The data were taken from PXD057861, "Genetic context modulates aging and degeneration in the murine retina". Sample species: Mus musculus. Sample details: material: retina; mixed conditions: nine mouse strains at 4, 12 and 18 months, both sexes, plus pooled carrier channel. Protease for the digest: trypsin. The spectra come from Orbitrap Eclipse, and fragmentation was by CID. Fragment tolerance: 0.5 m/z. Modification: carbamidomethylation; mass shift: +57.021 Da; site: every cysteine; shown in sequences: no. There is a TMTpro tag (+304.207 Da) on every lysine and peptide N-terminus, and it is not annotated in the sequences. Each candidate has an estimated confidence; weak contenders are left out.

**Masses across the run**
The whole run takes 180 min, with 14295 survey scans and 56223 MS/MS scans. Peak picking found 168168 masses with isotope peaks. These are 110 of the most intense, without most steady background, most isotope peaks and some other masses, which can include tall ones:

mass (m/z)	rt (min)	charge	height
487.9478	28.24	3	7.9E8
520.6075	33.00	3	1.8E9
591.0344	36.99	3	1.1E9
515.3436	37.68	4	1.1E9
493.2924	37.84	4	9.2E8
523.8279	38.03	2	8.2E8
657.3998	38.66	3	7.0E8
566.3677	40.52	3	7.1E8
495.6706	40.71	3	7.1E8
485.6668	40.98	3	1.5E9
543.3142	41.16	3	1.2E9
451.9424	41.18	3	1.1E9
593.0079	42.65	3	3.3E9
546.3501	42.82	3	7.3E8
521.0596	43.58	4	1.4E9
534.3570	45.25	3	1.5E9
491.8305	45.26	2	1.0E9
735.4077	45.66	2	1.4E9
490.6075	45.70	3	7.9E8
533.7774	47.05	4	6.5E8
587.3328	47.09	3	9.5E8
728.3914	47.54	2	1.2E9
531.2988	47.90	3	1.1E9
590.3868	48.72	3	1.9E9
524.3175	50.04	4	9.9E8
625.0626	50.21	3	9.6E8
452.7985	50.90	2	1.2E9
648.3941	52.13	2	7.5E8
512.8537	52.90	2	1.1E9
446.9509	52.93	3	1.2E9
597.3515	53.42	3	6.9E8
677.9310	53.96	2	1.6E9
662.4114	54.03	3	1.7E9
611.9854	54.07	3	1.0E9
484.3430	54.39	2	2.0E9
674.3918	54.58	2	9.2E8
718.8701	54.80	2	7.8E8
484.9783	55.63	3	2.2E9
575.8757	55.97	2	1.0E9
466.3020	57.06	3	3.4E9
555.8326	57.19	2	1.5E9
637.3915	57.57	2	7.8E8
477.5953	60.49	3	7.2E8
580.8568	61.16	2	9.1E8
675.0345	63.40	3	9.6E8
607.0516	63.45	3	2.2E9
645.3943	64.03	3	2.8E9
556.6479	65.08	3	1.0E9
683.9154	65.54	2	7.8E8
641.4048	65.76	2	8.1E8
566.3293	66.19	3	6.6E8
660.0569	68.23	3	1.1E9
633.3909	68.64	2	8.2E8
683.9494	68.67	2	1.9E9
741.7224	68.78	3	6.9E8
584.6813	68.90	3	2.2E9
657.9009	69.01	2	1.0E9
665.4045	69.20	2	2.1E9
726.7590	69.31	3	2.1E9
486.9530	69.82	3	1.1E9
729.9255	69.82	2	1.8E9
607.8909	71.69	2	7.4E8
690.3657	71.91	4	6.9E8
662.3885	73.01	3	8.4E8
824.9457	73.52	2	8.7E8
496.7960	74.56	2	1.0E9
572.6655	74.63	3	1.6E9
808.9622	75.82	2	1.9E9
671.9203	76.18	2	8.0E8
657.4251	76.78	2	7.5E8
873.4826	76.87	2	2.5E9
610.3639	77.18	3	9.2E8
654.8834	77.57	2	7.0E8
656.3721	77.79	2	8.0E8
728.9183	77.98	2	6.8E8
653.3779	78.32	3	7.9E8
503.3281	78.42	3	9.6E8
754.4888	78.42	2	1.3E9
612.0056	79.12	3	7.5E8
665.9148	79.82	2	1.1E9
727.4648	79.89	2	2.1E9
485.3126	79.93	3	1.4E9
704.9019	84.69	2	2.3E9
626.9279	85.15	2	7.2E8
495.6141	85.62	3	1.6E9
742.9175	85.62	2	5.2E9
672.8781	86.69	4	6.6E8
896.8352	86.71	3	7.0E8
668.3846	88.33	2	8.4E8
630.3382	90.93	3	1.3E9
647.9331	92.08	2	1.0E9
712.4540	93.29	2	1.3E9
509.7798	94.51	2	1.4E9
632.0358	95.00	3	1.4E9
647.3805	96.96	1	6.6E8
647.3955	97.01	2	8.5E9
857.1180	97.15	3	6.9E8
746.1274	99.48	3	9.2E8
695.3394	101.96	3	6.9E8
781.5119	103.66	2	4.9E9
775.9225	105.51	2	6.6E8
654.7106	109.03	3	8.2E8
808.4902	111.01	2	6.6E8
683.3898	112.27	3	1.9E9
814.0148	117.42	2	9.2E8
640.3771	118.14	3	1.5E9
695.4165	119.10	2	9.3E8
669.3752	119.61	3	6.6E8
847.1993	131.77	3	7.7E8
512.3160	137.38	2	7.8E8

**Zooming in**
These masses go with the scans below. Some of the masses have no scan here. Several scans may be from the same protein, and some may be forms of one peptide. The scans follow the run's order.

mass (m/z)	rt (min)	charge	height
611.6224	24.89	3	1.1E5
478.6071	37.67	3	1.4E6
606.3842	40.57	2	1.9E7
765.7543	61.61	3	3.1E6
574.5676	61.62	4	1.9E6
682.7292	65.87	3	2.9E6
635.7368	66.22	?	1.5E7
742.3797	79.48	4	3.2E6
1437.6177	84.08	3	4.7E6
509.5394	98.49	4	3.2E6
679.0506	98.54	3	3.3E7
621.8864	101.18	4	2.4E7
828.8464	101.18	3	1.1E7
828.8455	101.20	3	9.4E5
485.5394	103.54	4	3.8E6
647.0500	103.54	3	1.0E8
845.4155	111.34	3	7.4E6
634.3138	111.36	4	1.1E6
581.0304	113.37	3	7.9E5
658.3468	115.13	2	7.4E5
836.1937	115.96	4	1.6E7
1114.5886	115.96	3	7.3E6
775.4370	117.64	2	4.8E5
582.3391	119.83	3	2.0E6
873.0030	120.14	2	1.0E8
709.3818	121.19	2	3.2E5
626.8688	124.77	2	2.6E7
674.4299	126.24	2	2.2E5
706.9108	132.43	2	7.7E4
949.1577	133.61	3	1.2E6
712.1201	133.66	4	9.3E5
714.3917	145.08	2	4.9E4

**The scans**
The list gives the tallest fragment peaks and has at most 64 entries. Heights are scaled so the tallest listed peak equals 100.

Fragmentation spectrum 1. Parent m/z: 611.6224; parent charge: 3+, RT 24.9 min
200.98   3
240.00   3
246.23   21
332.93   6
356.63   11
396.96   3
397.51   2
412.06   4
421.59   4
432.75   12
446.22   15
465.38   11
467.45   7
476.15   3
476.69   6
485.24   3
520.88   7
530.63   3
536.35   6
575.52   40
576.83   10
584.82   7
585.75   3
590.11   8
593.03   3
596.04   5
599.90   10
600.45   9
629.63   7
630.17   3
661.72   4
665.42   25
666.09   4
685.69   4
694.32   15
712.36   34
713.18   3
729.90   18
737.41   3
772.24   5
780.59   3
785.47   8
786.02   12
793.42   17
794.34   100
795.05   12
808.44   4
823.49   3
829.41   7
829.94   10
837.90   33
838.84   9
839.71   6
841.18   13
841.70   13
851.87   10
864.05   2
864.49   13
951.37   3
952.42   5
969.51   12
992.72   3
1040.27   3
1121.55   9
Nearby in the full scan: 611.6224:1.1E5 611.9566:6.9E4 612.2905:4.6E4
Peptide matches:
1) CAEQAQEHEAEAR: near certain, 99%
Source protein: Centrosome-associated protein CEP250 (Cep250, Q60952)
Annotated peaks: y2 246.23, y6^2+ 356.63, b5^2+ 432.75, y4 446.22, b1 465.38, y8^2+ 485.24, y9^2+ 520.88, b2 536.35, y5 575.52, y10^2+ 584.82, b3 665.42, b9^2+ 694.32, y6 712.36, y6 iso1 713.18, b10^2+ 729.90, b11-H2O^2+ 785.47, b4 793.42, b11^2+ 794.34, b12^2+ 829.94, b5 864.49, y8 969.51, b7 1121.55

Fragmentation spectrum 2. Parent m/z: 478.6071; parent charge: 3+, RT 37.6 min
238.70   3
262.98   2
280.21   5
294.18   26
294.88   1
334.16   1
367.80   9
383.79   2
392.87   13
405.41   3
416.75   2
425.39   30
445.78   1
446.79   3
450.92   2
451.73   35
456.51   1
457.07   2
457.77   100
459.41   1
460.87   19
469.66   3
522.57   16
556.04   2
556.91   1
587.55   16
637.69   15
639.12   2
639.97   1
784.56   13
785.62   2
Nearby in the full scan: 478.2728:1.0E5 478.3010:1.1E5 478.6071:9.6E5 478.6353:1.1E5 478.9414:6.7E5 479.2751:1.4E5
Peptide matches:
1) ATCFQAK: very likely, 90%
Source protein: Afamin (Afm, O89020)
Annotated peaks: b4^2+ 392.87, y1 451.73, y2 522.57, b3 637.69, b4 784.56, b4 iso1 785.62

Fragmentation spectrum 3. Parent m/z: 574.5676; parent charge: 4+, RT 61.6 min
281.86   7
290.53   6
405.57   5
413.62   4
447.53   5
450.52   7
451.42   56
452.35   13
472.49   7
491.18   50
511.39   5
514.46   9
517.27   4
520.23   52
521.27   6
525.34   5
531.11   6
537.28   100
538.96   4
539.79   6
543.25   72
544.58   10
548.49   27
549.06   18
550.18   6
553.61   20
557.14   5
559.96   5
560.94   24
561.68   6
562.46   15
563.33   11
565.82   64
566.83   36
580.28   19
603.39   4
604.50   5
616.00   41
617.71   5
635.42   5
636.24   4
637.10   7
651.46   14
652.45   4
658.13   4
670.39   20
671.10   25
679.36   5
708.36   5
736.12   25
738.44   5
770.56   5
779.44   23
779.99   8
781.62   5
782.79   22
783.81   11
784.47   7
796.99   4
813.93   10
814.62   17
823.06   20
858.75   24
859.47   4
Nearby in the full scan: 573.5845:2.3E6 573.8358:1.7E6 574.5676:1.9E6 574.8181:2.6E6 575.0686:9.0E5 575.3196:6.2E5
Peptide matches:
1) AKESWEMSSAEK: near certain, 99%
Source protein: Peptidyl-prolyl cis-trans isomerase FKBP4 (Fkbp4, P30416)
Annotated peaks: y1 451.42, y1 iso1 452.35, y7^2+ 543.25, y2-H2O 562.46, y2 580.28, y3 651.46, y3 iso1 652.45, b6^2+ 670.39, b7^2+ 736.12, y4 738.44, b8^2+ 779.44, b9-H2O^2+ 813.93, b9^2+ 823.06, b10^2+ 858.75

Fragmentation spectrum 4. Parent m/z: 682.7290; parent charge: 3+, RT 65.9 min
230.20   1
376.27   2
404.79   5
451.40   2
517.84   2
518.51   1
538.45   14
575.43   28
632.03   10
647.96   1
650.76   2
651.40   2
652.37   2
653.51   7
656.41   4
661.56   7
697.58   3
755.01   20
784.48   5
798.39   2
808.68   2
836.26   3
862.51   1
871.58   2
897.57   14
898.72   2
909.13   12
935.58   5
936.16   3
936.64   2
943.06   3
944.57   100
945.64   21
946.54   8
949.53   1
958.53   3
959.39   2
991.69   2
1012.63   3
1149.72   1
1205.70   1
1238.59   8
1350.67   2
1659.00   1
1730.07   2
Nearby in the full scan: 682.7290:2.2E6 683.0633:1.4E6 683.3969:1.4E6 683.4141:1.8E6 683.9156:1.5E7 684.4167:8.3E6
Peptide matches:
1) AKPEDLMDSK: near certain, 99%
Source protein: Vesicle-associated membrane protein-associated protein B (Vapb, Q9QY76)
Annotated peaks: b1 376.27, b2^2+ 404.79, y1 451.40, y2 538.45, b5^2+ 575.43, b6^2+ 632.03, y3 653.51, b7^2+ 697.58, b8^2+ 755.01, y4 784.48, b2 808.68, y9^2+ 836.26, y5 897.57, y5 iso1 898.72, y6 1012.63, b5 1149.72, y8 1238.59

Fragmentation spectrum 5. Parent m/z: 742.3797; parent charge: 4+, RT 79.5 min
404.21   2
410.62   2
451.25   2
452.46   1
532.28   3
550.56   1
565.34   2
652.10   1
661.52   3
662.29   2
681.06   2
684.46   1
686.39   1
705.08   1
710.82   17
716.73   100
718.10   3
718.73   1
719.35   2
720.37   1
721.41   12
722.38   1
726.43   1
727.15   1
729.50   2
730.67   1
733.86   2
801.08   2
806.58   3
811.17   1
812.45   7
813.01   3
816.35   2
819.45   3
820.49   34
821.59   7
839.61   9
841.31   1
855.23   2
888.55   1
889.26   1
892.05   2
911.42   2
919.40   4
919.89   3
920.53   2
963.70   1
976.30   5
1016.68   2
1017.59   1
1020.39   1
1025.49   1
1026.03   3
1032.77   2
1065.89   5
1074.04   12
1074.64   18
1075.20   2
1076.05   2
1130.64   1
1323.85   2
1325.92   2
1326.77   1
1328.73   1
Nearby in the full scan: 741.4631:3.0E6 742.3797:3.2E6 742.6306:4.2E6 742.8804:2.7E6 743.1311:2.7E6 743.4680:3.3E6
Peptide matches:
1) EDDGVPVICQVEHPAVTGNLQTQR: near certain, 99%
Source protein: Cell adhesion molecule 1 (Cadm1, Q8R5M8)
Annotated peaks: y4 532.28, y12^2+ 661.52, y19-H2O^3+ or y19-NH3^3+ 710.82, y19^3+ 716.73, b4 721.41, b4 iso1 722.38, b5 820.49, b5 iso1 821.59, y15^2+ 839.61, y16^2+ 919.40, y19^2+ 1074.04, b17^2+ 1076.05, b22-H2O^2+ 1323.85

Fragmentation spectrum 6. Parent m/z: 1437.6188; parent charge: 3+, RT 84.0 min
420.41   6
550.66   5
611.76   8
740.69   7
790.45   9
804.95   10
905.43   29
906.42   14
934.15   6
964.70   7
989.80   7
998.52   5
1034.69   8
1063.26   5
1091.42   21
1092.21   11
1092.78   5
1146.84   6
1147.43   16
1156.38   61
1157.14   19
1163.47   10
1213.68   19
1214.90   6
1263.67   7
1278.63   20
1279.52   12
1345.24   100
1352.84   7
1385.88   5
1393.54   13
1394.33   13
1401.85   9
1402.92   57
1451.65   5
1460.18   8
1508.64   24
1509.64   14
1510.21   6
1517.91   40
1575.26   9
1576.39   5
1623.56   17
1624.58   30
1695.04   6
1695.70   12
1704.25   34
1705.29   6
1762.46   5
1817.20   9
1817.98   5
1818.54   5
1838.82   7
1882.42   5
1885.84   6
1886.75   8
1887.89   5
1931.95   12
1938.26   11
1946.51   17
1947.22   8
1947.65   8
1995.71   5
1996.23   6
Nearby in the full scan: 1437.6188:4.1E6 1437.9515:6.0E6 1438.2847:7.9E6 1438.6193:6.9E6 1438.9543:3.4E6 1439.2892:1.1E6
Peptide matches:
1) DEIQDEEDDDDYVDEGEEEEEEEEEGLRGEK: near certain, 99%
Source protein: Acidic leucine-rich nuclear phosphoprotein 32 family member E (Anp32e, P97822)
Annotated peaks: b1 420.41, b4 790.45, y11^2+ 804.95, b5 905.43, y13^2+ 934.15, y14^2+ 998.52, b6 1034.69, y15^2+ 1063.26, y16^2+ 1091.42, y7 1092.78, y17-NH3^2+ or y17-H2O^2+ 1147.43, y17^2+ 1156.38, b7 1163.47, y18^2+ 1213.68, b8 or b19-H2O^2+ 1278.63, b9 1393.54, y21^2+ 1401.85, b10 1508.64, b10 iso1 1509.64, b11 1623.56, b13 1885.84, b13 iso1 1886.75, y30^2+ 1946.51, y14 1995.71

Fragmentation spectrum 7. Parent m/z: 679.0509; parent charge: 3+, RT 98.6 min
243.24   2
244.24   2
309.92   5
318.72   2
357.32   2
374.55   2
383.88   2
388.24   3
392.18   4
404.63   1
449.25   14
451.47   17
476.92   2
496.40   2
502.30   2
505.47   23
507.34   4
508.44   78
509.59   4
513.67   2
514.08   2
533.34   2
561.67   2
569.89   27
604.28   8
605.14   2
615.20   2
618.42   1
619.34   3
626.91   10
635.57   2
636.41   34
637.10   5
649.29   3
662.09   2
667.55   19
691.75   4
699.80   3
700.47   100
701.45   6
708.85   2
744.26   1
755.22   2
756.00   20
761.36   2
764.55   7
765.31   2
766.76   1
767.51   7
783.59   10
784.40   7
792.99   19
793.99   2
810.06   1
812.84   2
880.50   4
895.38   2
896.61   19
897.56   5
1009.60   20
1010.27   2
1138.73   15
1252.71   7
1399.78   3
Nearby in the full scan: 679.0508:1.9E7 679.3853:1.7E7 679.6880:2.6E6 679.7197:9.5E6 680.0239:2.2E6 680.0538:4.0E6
Peptide matches:
1) VTVYELENFQGK: near certain, 99%
Source protein: Beta-crystallin B3 (Crybb3, Q9JJU9)
Annotated peaks: y3^2+ 318.72, y5^2+ or b5^2+ 449.25, y1 451.47, b2 or b6^2+ 505.47, y2 508.44, y2 iso1 509.59, b7^2+ 569.89, b3 604.28, b3 iso1 605.14, b8^2+ 626.91, y3 636.41, b9^2+ 700.47, b10^2+ 764.55, b4 767.51, y4 783.59, b11^2+ 792.99, y5-NH3 880.50, b5 896.61, b6 or y6-NH3 1009.60, b7 1138.73, b8 1252.71, b9 1399.78

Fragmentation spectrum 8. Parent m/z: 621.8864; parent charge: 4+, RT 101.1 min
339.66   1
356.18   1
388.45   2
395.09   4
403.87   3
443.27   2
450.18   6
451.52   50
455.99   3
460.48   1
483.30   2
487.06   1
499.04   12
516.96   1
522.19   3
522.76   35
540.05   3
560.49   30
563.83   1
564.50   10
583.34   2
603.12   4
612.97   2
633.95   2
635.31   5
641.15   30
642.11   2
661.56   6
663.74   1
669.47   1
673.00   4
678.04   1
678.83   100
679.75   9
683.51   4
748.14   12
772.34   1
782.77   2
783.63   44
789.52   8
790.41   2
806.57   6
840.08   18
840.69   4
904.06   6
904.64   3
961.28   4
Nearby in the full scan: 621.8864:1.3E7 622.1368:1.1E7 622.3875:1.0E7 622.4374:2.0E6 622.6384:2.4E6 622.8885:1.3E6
Peptide matches:
1) IKDLSTVEALQNLK: near certain, 99%
Source protein: Acidic leucine-rich nuclear phosphoprotein 32 family member E (Anp32e, P97822)
Annotated peaks: y4^2+ 403.87, y1 451.52, b4^2+ 540.05, y7^2+ 560.49, y2 564.50, y3-NH3 661.56, y3 678.83, y3 iso1 679.75, b7^2+ 683.51, b8^2+ 748.14, b9^2+ 783.63, y4-NH3 789.52, y4-NH3 iso1 790.41, y4 806.57, b10^2+ 840.08, b12^2+ 961.28

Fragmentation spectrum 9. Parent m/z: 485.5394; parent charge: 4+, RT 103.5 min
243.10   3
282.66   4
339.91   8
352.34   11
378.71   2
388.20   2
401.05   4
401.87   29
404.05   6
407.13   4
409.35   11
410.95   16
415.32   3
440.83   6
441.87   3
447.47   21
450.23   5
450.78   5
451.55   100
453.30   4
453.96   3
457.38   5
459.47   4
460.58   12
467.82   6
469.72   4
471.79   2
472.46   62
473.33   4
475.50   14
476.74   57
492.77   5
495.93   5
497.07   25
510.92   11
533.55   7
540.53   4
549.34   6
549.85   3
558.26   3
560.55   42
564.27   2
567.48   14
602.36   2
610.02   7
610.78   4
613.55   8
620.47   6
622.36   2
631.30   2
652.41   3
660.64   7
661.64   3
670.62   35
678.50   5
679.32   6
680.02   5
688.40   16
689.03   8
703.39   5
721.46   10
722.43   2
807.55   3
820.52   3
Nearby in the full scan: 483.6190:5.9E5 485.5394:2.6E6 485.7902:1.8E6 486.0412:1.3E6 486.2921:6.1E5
Against scan 8, the neutral mass is about 545.39 Da lighter. Shared peaks include scan 8's y1, y3 and y7^2+. Shifted by that mass, divided by the ion's charge: that scan's b7^2+ to 410.95 (b5^2+ here), b8^2+ to 475.50 (b6^2+ here), b9^2+ to 510.92 (b7^2+ here), b10^2+ to 567.48 (b8^2+ here), b12^2+ to 688.40 (b10^2+ here).
Peptide matches:
1) DLSTVEALQNLK: near certain, 99%
Source protein: Acidic leucine-rich nuclear phosphoprotein 32 family member E (Anp32e, P97822)
Annotated peaks: y3^2+ 339.91, b5^2+ 410.95, y1 451.55, y5^2+ 460.58, b6^2+ 475.50, b7^2+ 510.92, b2 533.55, y7^2+ 560.55, b8^2+ 567.48, b3 620.47, y3 678.50, b10^2+ 688.40, b4 721.46, b4 iso1 722.43, b5 820.52

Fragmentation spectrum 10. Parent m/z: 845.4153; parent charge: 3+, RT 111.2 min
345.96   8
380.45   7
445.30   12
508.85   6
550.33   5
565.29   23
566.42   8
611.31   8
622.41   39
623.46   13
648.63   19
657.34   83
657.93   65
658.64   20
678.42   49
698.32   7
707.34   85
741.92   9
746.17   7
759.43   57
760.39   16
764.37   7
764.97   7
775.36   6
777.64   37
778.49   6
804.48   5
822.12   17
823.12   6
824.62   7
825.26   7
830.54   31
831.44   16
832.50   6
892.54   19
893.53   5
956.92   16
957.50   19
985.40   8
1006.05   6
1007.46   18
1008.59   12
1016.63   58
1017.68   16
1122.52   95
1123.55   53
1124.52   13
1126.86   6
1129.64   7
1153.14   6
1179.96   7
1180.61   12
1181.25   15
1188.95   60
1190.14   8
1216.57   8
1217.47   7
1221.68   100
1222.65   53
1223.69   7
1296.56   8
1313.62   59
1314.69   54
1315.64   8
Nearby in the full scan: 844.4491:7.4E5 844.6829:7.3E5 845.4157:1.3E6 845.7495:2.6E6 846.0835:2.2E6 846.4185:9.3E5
Peptide matches:
1) MEIVDDDVPSLWAHGFQDR: near certain, 99%
Source protein: Beta-crystallin B3 (Crybb3, Q9JJU9)
Annotated peaks: y8^2+ 508.85, y4 or b2 565.29, y5 622.41, y5 iso1 623.46, y11-H2O^2+ 648.63, y11^2+ 657.34, b3 678.42, y12^2+ 707.34, y6 759.43, y6 iso1 760.39, y13^2+ 764.37, b4 777.64, b4 iso1 778.49, y14^2+ 822.12, y7 830.54, y7 iso1 831.44, b5 892.54, b5 iso1 893.53, b14^2+ 956.92, y17^2+ or b15^2+ 985.40, b6 1007.46, b6 iso1 1008.59, y8 1016.63, y8 iso1 1017.68, b7 1122.52, b7 iso1 1123.55, y9 1129.64, b18^2+ 1180.61, y10 1216.57, y10 iso1 1217.47, b8 1221.68, b8 iso1 1222.65, y11 1313.62, y11 iso1 1314.69

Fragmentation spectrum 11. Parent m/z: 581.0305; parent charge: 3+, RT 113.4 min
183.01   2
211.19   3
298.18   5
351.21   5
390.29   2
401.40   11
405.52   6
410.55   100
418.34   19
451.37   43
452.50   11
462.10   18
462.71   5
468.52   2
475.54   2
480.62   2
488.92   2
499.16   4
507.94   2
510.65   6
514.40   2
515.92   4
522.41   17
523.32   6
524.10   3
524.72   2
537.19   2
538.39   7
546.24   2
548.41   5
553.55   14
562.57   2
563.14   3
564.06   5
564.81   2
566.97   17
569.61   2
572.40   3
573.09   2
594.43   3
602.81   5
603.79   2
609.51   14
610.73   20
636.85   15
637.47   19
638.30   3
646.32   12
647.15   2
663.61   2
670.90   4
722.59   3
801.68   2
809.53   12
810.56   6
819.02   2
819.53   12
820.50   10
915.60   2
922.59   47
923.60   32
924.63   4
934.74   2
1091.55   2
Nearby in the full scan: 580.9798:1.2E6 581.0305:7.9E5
Peptide matches:
1) DLYLIPLSAK: near certain, 98%
Source protein: Death-inducer obliterator 1 (Dido1, Q8C9B9)
Annotated peaks: y5-H2O^2+ 401.40, y5^2+ 410.55, y1 451.37, y1 iso1 452.50, b5^2+ 462.10, y2 522.41, b7^2+ 566.97, y3 609.51, b8^2+ 610.73, b9-H2O^2+ 636.85, b9^2+ 646.32, y4 722.59, b4 809.53, b4 iso1 810.56, y5 819.53, b5 922.59, b5 iso1 923.60

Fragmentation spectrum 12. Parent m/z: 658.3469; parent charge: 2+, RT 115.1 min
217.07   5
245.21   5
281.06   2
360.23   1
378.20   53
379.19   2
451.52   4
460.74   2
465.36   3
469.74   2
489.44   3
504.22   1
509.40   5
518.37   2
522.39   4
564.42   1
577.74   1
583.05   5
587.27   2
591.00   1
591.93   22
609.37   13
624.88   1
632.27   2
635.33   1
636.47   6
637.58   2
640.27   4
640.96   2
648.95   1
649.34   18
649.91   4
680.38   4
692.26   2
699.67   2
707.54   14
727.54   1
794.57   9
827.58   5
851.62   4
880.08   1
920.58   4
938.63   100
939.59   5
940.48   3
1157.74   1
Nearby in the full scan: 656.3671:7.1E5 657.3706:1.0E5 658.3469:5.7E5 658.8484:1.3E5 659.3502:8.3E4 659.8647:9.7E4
Peptide matches:
1) AIFASGSPFD: near certain, 99%
Source protein: NADP-dependent malic enzyme (Me1, P06801)
Annotated peaks: y3 378.20, y3 iso1 379.19, y4 465.36, b2 489.44, y5 522.39, y6 609.37, b3 636.47, b3 iso1 637.58, precursor-H2O^2+ 649.34, y7 680.38, b4 707.54, b5 794.57, y8 827.58, b6 851.62, b7-H2O 920.58, b7 938.63, b7 iso1 939.59

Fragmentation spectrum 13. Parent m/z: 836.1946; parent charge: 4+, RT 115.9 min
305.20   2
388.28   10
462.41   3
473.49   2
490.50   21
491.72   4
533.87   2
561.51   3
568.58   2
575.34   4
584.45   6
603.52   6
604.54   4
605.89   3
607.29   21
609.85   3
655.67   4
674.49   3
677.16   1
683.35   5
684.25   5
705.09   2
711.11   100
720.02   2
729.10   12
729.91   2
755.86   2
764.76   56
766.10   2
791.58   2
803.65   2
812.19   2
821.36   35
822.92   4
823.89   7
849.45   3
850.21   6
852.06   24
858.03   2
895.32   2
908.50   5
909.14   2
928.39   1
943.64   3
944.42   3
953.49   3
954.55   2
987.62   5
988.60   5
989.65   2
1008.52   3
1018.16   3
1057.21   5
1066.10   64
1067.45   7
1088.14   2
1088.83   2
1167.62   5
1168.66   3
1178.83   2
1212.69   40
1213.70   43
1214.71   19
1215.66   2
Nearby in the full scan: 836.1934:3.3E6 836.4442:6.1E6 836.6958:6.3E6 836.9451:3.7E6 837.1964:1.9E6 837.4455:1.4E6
Peptide matches:
1) EGDAFELTCEAIGKPQPVMVTWVR: near certain, 99%
Source protein: Cell adhesion molecule 1 (Cadm1, Q8R5M8)
Annotated peaks: y4 561.51, y10^2+ 607.29, b10^2+ 729.10, y6 791.58, b12^2+ 821.36, b13^2+ 849.45, y14^2+ 943.64, b6 953.49, b6 iso1 954.55, y8 987.62, b8 1167.62, b8 iso1 1168.66, y10 1212.69

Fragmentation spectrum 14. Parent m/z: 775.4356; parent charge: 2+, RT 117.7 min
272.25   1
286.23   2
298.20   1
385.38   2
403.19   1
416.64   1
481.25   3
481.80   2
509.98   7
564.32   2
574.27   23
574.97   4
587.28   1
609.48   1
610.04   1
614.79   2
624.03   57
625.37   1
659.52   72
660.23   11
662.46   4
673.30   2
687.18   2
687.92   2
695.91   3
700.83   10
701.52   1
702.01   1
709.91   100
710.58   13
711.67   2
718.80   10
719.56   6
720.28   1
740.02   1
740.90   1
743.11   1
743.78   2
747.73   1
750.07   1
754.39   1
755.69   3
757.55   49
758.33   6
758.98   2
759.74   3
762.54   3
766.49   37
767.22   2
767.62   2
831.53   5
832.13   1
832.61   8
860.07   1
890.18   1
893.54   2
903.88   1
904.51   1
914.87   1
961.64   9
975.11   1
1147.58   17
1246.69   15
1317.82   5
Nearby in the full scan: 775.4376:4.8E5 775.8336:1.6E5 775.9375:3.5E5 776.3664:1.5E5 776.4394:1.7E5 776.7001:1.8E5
Peptide matches:
1) DVTVIEGEVATI: near certain, 99%
Source protein: Cell adhesion molecule 1 (Cadm1, Q8R5M8)
Annotated peaks: y3-H2O 286.23, y4-H2O 385.38, precursor-H2O^2+ 766.49, y8 831.53, b5 832.61, b6 961.64, b8 1147.58, b9 1246.69, b10 1317.82

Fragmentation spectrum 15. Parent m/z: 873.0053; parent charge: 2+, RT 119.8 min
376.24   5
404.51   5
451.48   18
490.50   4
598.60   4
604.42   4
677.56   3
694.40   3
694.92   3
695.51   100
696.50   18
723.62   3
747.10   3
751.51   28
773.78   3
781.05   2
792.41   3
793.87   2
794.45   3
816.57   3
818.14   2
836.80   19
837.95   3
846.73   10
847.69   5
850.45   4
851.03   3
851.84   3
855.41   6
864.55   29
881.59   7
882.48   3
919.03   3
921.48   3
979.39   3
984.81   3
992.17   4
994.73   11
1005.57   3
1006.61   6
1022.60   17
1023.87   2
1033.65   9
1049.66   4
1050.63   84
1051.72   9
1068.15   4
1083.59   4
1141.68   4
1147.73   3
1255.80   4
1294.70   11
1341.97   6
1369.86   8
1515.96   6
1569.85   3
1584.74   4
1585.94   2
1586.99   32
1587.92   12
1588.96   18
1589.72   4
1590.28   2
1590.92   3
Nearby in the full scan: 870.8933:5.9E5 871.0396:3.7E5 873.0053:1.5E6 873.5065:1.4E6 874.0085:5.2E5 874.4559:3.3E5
Peptide matches:
1) ANNFLWPFK: near certain, 99%
Source protein: Large ribosomal subunit protein uL30 (Rpl7, P14148)
Annotated peaks: b1 376.24, y1 451.48, b2 490.50, y2 598.60, b3 604.42, y3-H2O 677.56, y3 695.51, y3 iso1 696.50, b4 751.51, y4 881.59, y4 iso1 882.48, y5 994.73, a6 1022.60, b6-NH3 1033.65, b6 1050.63, b6 iso1 1051.72, y6 1141.68, b7 1147.73, y7 1255.80, b8 1294.70, y8 1369.86

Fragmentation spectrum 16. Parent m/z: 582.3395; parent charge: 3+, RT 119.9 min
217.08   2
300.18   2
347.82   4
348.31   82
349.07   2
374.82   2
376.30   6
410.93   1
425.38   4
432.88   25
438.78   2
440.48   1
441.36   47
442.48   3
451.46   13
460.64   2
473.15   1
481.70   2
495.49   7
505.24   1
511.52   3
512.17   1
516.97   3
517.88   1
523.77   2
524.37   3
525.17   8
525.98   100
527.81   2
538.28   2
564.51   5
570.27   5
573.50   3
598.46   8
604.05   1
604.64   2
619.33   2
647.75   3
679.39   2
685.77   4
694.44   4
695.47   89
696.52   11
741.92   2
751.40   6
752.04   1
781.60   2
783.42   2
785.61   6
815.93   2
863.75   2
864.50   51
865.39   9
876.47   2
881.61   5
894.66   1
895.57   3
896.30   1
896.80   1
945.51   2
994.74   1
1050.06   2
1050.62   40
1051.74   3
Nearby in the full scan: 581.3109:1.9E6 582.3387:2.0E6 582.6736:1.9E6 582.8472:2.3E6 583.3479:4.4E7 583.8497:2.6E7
Same neutral mass as scan 15, in a different charge state and at about the same time. The peaks in common include that scan's b1, b4, b6, y1, y2, y3 and y4.
Peptide matches:
1) ANNFLWPFK: near certain, 99%
Source protein: Large ribosomal subunit protein uL30 (Rpl7, P14148)
Annotated peaks: a1 348.31, b1 376.30, b5^2+ 432.88, y4^2+ 441.36, y1 451.46, b6-H2O^2+ 516.97, b6^2+ 525.98, y2 598.46, y3 695.47, y3 iso1 696.52, b4 751.40, b5 864.50, b5 iso1 865.39, y4 881.61, b6 1050.62, b6 iso1 1051.74

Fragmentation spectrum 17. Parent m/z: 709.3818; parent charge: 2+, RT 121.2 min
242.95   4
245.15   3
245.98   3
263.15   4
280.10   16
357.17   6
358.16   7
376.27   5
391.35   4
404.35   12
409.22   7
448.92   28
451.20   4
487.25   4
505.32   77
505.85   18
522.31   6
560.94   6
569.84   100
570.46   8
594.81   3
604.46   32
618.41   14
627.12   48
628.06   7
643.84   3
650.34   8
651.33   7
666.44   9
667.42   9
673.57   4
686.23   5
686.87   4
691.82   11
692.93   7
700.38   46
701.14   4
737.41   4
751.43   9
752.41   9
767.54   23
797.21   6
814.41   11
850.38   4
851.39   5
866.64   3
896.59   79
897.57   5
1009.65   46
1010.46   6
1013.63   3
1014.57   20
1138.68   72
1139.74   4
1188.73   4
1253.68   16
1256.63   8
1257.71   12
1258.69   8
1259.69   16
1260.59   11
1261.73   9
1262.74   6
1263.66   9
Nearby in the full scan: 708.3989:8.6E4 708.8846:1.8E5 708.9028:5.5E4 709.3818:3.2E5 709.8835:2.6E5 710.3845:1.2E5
Compared with scan 7, the neutral mass is about 617.38 Da lighter. Recurring here: scan 7's b3, b4, b5 and b7.
Peptide matches:
1) VTVYELENF: near certain, 99%
Source protein: Beta-crystallin B3 (Crybb3, Q9JJU9)
Annotated peaks: y2-NH3 263.15, y2 280.10, a1 376.27, b1 404.35, y3 409.22, b2-H2O 487.25, b2 505.32, y4 522.31, b3 604.46, precursor-H2O^2+ 700.38, b4 767.54, y6 814.41, b5 896.59, b5 iso1 897.57, b6 1009.65, b6 iso1 1010.46, y8 1014.57, b7 1138.68, b7 iso1 1139.74

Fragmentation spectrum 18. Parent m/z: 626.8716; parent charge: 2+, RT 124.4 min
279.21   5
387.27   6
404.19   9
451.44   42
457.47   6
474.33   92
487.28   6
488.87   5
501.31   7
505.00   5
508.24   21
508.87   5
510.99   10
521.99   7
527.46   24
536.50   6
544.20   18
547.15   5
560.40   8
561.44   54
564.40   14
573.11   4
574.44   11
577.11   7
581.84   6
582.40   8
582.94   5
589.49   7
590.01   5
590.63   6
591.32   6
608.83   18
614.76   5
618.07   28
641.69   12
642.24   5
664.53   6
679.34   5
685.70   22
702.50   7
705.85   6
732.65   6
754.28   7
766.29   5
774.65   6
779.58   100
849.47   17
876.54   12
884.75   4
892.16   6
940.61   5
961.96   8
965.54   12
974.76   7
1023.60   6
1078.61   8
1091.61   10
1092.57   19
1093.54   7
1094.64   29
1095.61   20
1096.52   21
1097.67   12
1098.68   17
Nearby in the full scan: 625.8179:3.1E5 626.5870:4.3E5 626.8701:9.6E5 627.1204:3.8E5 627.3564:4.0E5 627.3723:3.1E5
Peptide matches:
1) VFLDWLR: near certain, 99%
Source protein: Nonsense-mediated mRNA decay factor SMG5 (Smg5, Q6ZPY2)
Annotated peaks: b1 404.19, y3 474.33, precursor-H2O^2+ 618.07, b3 664.53, y5 702.50, b4 779.58, y6 849.47, b5 965.54, b6 1078.61

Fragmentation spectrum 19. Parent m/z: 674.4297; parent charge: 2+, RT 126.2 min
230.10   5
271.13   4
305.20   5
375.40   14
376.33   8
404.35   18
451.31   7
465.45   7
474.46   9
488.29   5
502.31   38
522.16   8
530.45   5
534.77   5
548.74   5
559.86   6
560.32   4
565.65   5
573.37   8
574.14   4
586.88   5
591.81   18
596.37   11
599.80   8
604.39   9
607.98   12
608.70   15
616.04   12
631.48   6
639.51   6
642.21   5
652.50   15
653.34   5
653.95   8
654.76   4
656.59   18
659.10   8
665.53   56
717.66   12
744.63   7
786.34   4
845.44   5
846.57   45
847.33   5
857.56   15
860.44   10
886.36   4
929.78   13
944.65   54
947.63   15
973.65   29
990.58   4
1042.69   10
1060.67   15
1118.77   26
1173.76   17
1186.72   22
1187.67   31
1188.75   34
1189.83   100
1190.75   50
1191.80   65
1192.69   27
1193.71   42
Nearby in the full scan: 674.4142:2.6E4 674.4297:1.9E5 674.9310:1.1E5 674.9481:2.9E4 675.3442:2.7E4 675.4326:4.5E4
Peptide matches:
1) VSLLETLLR: near certain, 99%
Source protein: Centrosome-associated protein CEP250 (Cep250, Q60952)
Annotated peaks: y2-NH3 271.13, b1 404.35, y4 502.31, b3 604.39, y5 631.48, precursor-H2O^2+ 665.53, b4 717.66, y6 744.63, b5 846.57, y7 857.56, y8 944.65, b6 947.63, b7-H2O 1042.69, b7 1060.67, b8 1173.76

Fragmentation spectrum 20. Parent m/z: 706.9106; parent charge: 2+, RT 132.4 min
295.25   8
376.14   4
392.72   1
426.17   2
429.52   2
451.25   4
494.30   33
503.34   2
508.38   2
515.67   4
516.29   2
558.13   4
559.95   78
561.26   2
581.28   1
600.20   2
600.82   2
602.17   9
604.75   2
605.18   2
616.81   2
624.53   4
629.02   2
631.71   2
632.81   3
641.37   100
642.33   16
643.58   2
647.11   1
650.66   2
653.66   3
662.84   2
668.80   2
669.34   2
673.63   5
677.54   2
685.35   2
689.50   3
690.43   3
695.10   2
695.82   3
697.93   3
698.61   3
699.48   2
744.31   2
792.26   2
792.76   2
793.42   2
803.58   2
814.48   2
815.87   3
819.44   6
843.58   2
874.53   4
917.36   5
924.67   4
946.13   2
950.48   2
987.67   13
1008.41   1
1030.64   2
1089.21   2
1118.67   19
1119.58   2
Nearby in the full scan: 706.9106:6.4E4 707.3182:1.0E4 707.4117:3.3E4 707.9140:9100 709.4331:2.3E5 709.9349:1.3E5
Peptide matches:
1) AIIASNIMYI: very likely, 90%
Source protein: Exportin-1 (Xpo1, Q6P5F9)
Annotated peaks: y2 295.25, b1 376.14, y3 426.17, b3 602.17, b4 673.63, precursor-H2O^2+ 697.93, y7-H2O 793.42, b6 874.53, y8 924.67, b7 987.67, b8 1118.67, b8 iso1 1119.58

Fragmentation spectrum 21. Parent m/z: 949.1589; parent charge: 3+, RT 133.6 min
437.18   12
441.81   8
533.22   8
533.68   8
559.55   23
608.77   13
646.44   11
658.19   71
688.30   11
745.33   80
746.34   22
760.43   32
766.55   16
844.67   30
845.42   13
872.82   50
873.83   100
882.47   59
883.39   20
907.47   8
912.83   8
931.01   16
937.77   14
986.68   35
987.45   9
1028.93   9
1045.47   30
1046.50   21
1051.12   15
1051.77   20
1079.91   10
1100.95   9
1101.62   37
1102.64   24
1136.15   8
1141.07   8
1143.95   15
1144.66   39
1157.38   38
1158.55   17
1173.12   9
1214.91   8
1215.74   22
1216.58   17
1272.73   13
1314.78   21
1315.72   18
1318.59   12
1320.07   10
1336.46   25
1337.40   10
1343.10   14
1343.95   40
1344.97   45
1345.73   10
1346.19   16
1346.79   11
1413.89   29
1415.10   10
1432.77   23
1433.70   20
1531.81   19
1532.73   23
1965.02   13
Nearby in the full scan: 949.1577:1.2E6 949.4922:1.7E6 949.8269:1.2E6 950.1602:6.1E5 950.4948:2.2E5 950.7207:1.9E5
Peptide matches:
1) LDINLLDNVVNCLYHGEGAQQR: near certain, 99%
Source protein: Exportin-1 (Xpo1, Q6P5F9)
Annotated peaks: y8^2+ 441.81, b2 533.22, y5 559.55, b3 646.44, b9^2+ or y17^3+ 658.19, y6 688.30, y7 745.33, y7 iso1 746.34, b4 760.43, y13^2+ 766.55, b12^2+ 844.67, y15^2+ 872.82, b5 873.83, y8 882.47, y8 iso1 883.39, b6 986.68, y9 1045.47, y9 iso1 1046.50, b15^2+ 1051.12, b16^2+ 1079.91, y19^2+ 1100.95, b7 1101.62, b7 iso1 1102.64, b17^2+ 1143.95, y20^2+ 1157.38, y21^2+ 1214.91, b8 1215.74, b8 iso1 1216.58, b9 1314.78, b9 iso1 1315.72, y11 1318.59, b21^2+ 1336.46, b10 1413.89, y12 1432.77, y12 iso1 1433.70, y13 1531.81

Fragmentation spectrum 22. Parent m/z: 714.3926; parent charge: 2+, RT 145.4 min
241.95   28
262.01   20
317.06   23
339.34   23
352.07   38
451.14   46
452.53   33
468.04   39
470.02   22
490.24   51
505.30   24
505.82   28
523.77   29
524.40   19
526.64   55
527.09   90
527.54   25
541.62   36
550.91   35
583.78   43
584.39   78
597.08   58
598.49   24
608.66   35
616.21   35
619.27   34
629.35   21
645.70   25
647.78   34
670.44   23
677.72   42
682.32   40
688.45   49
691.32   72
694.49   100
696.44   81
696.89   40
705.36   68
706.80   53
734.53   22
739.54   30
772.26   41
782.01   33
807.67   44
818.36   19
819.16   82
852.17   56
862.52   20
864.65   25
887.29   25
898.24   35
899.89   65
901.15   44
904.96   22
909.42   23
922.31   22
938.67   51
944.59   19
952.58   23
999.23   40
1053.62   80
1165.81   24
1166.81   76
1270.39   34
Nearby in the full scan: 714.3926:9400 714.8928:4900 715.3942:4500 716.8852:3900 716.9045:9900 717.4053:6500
Peptide matches:
1) YLLLMDLQD: near certain, 99%
Source protein: NADP-dependent malic enzyme (Me1, P06801)
Annotated peaks: y4 490.24, b3 694.49, precursor-H2O^2+ 705.36, y6 734.53, b4 807.67, b5 938.67, b6 1053.62, b7 1166.81

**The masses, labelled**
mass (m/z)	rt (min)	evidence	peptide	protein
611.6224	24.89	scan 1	CAEQAQEHEAEAR	Cep250
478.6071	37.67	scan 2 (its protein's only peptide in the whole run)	ATCFQAK	Afm (rests on one peptide)
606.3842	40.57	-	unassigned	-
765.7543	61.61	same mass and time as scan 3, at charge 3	AKESWEMSSAEK	Fkbp4
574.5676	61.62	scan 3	AKESWEMSSAEK	Fkbp4
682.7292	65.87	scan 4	AKPEDLMDSK	Vapb
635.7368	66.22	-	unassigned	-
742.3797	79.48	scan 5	EDDGVPVICQVEHPAVTGNLQTQR	Cadm1
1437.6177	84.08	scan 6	DEIQDEEDDDDYVDEGEEEEEEEEEGLRGEK	Anp32e
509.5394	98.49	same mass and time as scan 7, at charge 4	VTVYELENFQGK	Crybb3
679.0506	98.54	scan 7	VTVYELENFQGK	Crybb3
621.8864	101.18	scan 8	IKDLSTVEALQNLK	Anp32e
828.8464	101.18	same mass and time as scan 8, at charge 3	IKDLSTVEALQNLK	Anp32e
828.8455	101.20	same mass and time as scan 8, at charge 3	IKDLSTVEALQNLK	Anp32e
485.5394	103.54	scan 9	DLSTVEALQNLK	Anp32e
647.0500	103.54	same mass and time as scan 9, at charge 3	DLSTVEALQNLK	Anp32e
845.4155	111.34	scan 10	MEIVDDDVPSLWAHGFQDR	Crybb3
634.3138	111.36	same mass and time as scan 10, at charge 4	MEIVDDDVPSLWAHGFQDR	Crybb3
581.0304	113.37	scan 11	DLYLIPLSAK	Dido1
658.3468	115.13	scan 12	AIFASGSPFD	Me1
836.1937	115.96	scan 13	EGDAFELTCEAIGKPQPVMVTWVR	Cadm1
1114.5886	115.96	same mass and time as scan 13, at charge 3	EGDAFELTCEAIGKPQPVMVTWVR	Cadm1
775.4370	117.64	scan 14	DVTVIEGEVATI	Cadm1
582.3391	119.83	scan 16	ANNFLWPFK	Rpl7
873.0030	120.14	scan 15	ANNFLWPFK	Rpl7
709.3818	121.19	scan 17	VTVYELENF	Crybb3
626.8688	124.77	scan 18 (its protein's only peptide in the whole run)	VFLDWLR	Smg5 (rests on one peptide)
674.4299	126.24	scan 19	VSLLETLLR	Cep250
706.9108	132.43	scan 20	AIIASNIMYI	Xpo1
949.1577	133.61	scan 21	LDINLLDNVVNCLYHGEGAQQR	Xpo1
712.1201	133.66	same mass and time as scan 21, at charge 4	LDINLLDNVVNCLYHGEGAQQR	Xpo1
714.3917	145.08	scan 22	YLLLMDLQD	Me1

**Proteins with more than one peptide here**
- Scans 1 and 19: 2 peptides of Centrosome-associated protein CEP250 (Cep250, Q60952). These scans cover residues 929-937 and 1902-1914 of its 2414 residues.
- Scans 5, 13 and 14: 3 peptides of Cell adhesion molecule 1 (Cadm1, Q8R5M8). These scans cover residues 54-65, 215-238 and 262-285 of its 456 residues.
- Scans 6, 8 and 9: 3 peptides of Acidic leucine-rich nuclear phosphoprotein 32 family member E (Anp32e, P97822). These scans cover residues 100-113 and 216-246 of its 260 residues.
- Scans 7, 10 and 17: 3 peptides of Beta-crystallin B3 (Crybb3, Q9JJU9). These scans cover residues 26-37 and 129-147 of its 211 residues.
- Scans 12 and 22: 2 peptides of NADP-dependent malic enzyme (Me1, P06801). These scans cover residues 72-80 and 428-437 of its 572 residues.
- Scans 20 and 21: 2 peptides of Exportin-1 (Xpo1, Q6P5F9). These scans cover residues 23-44 and 538-547 of its 1071 residues.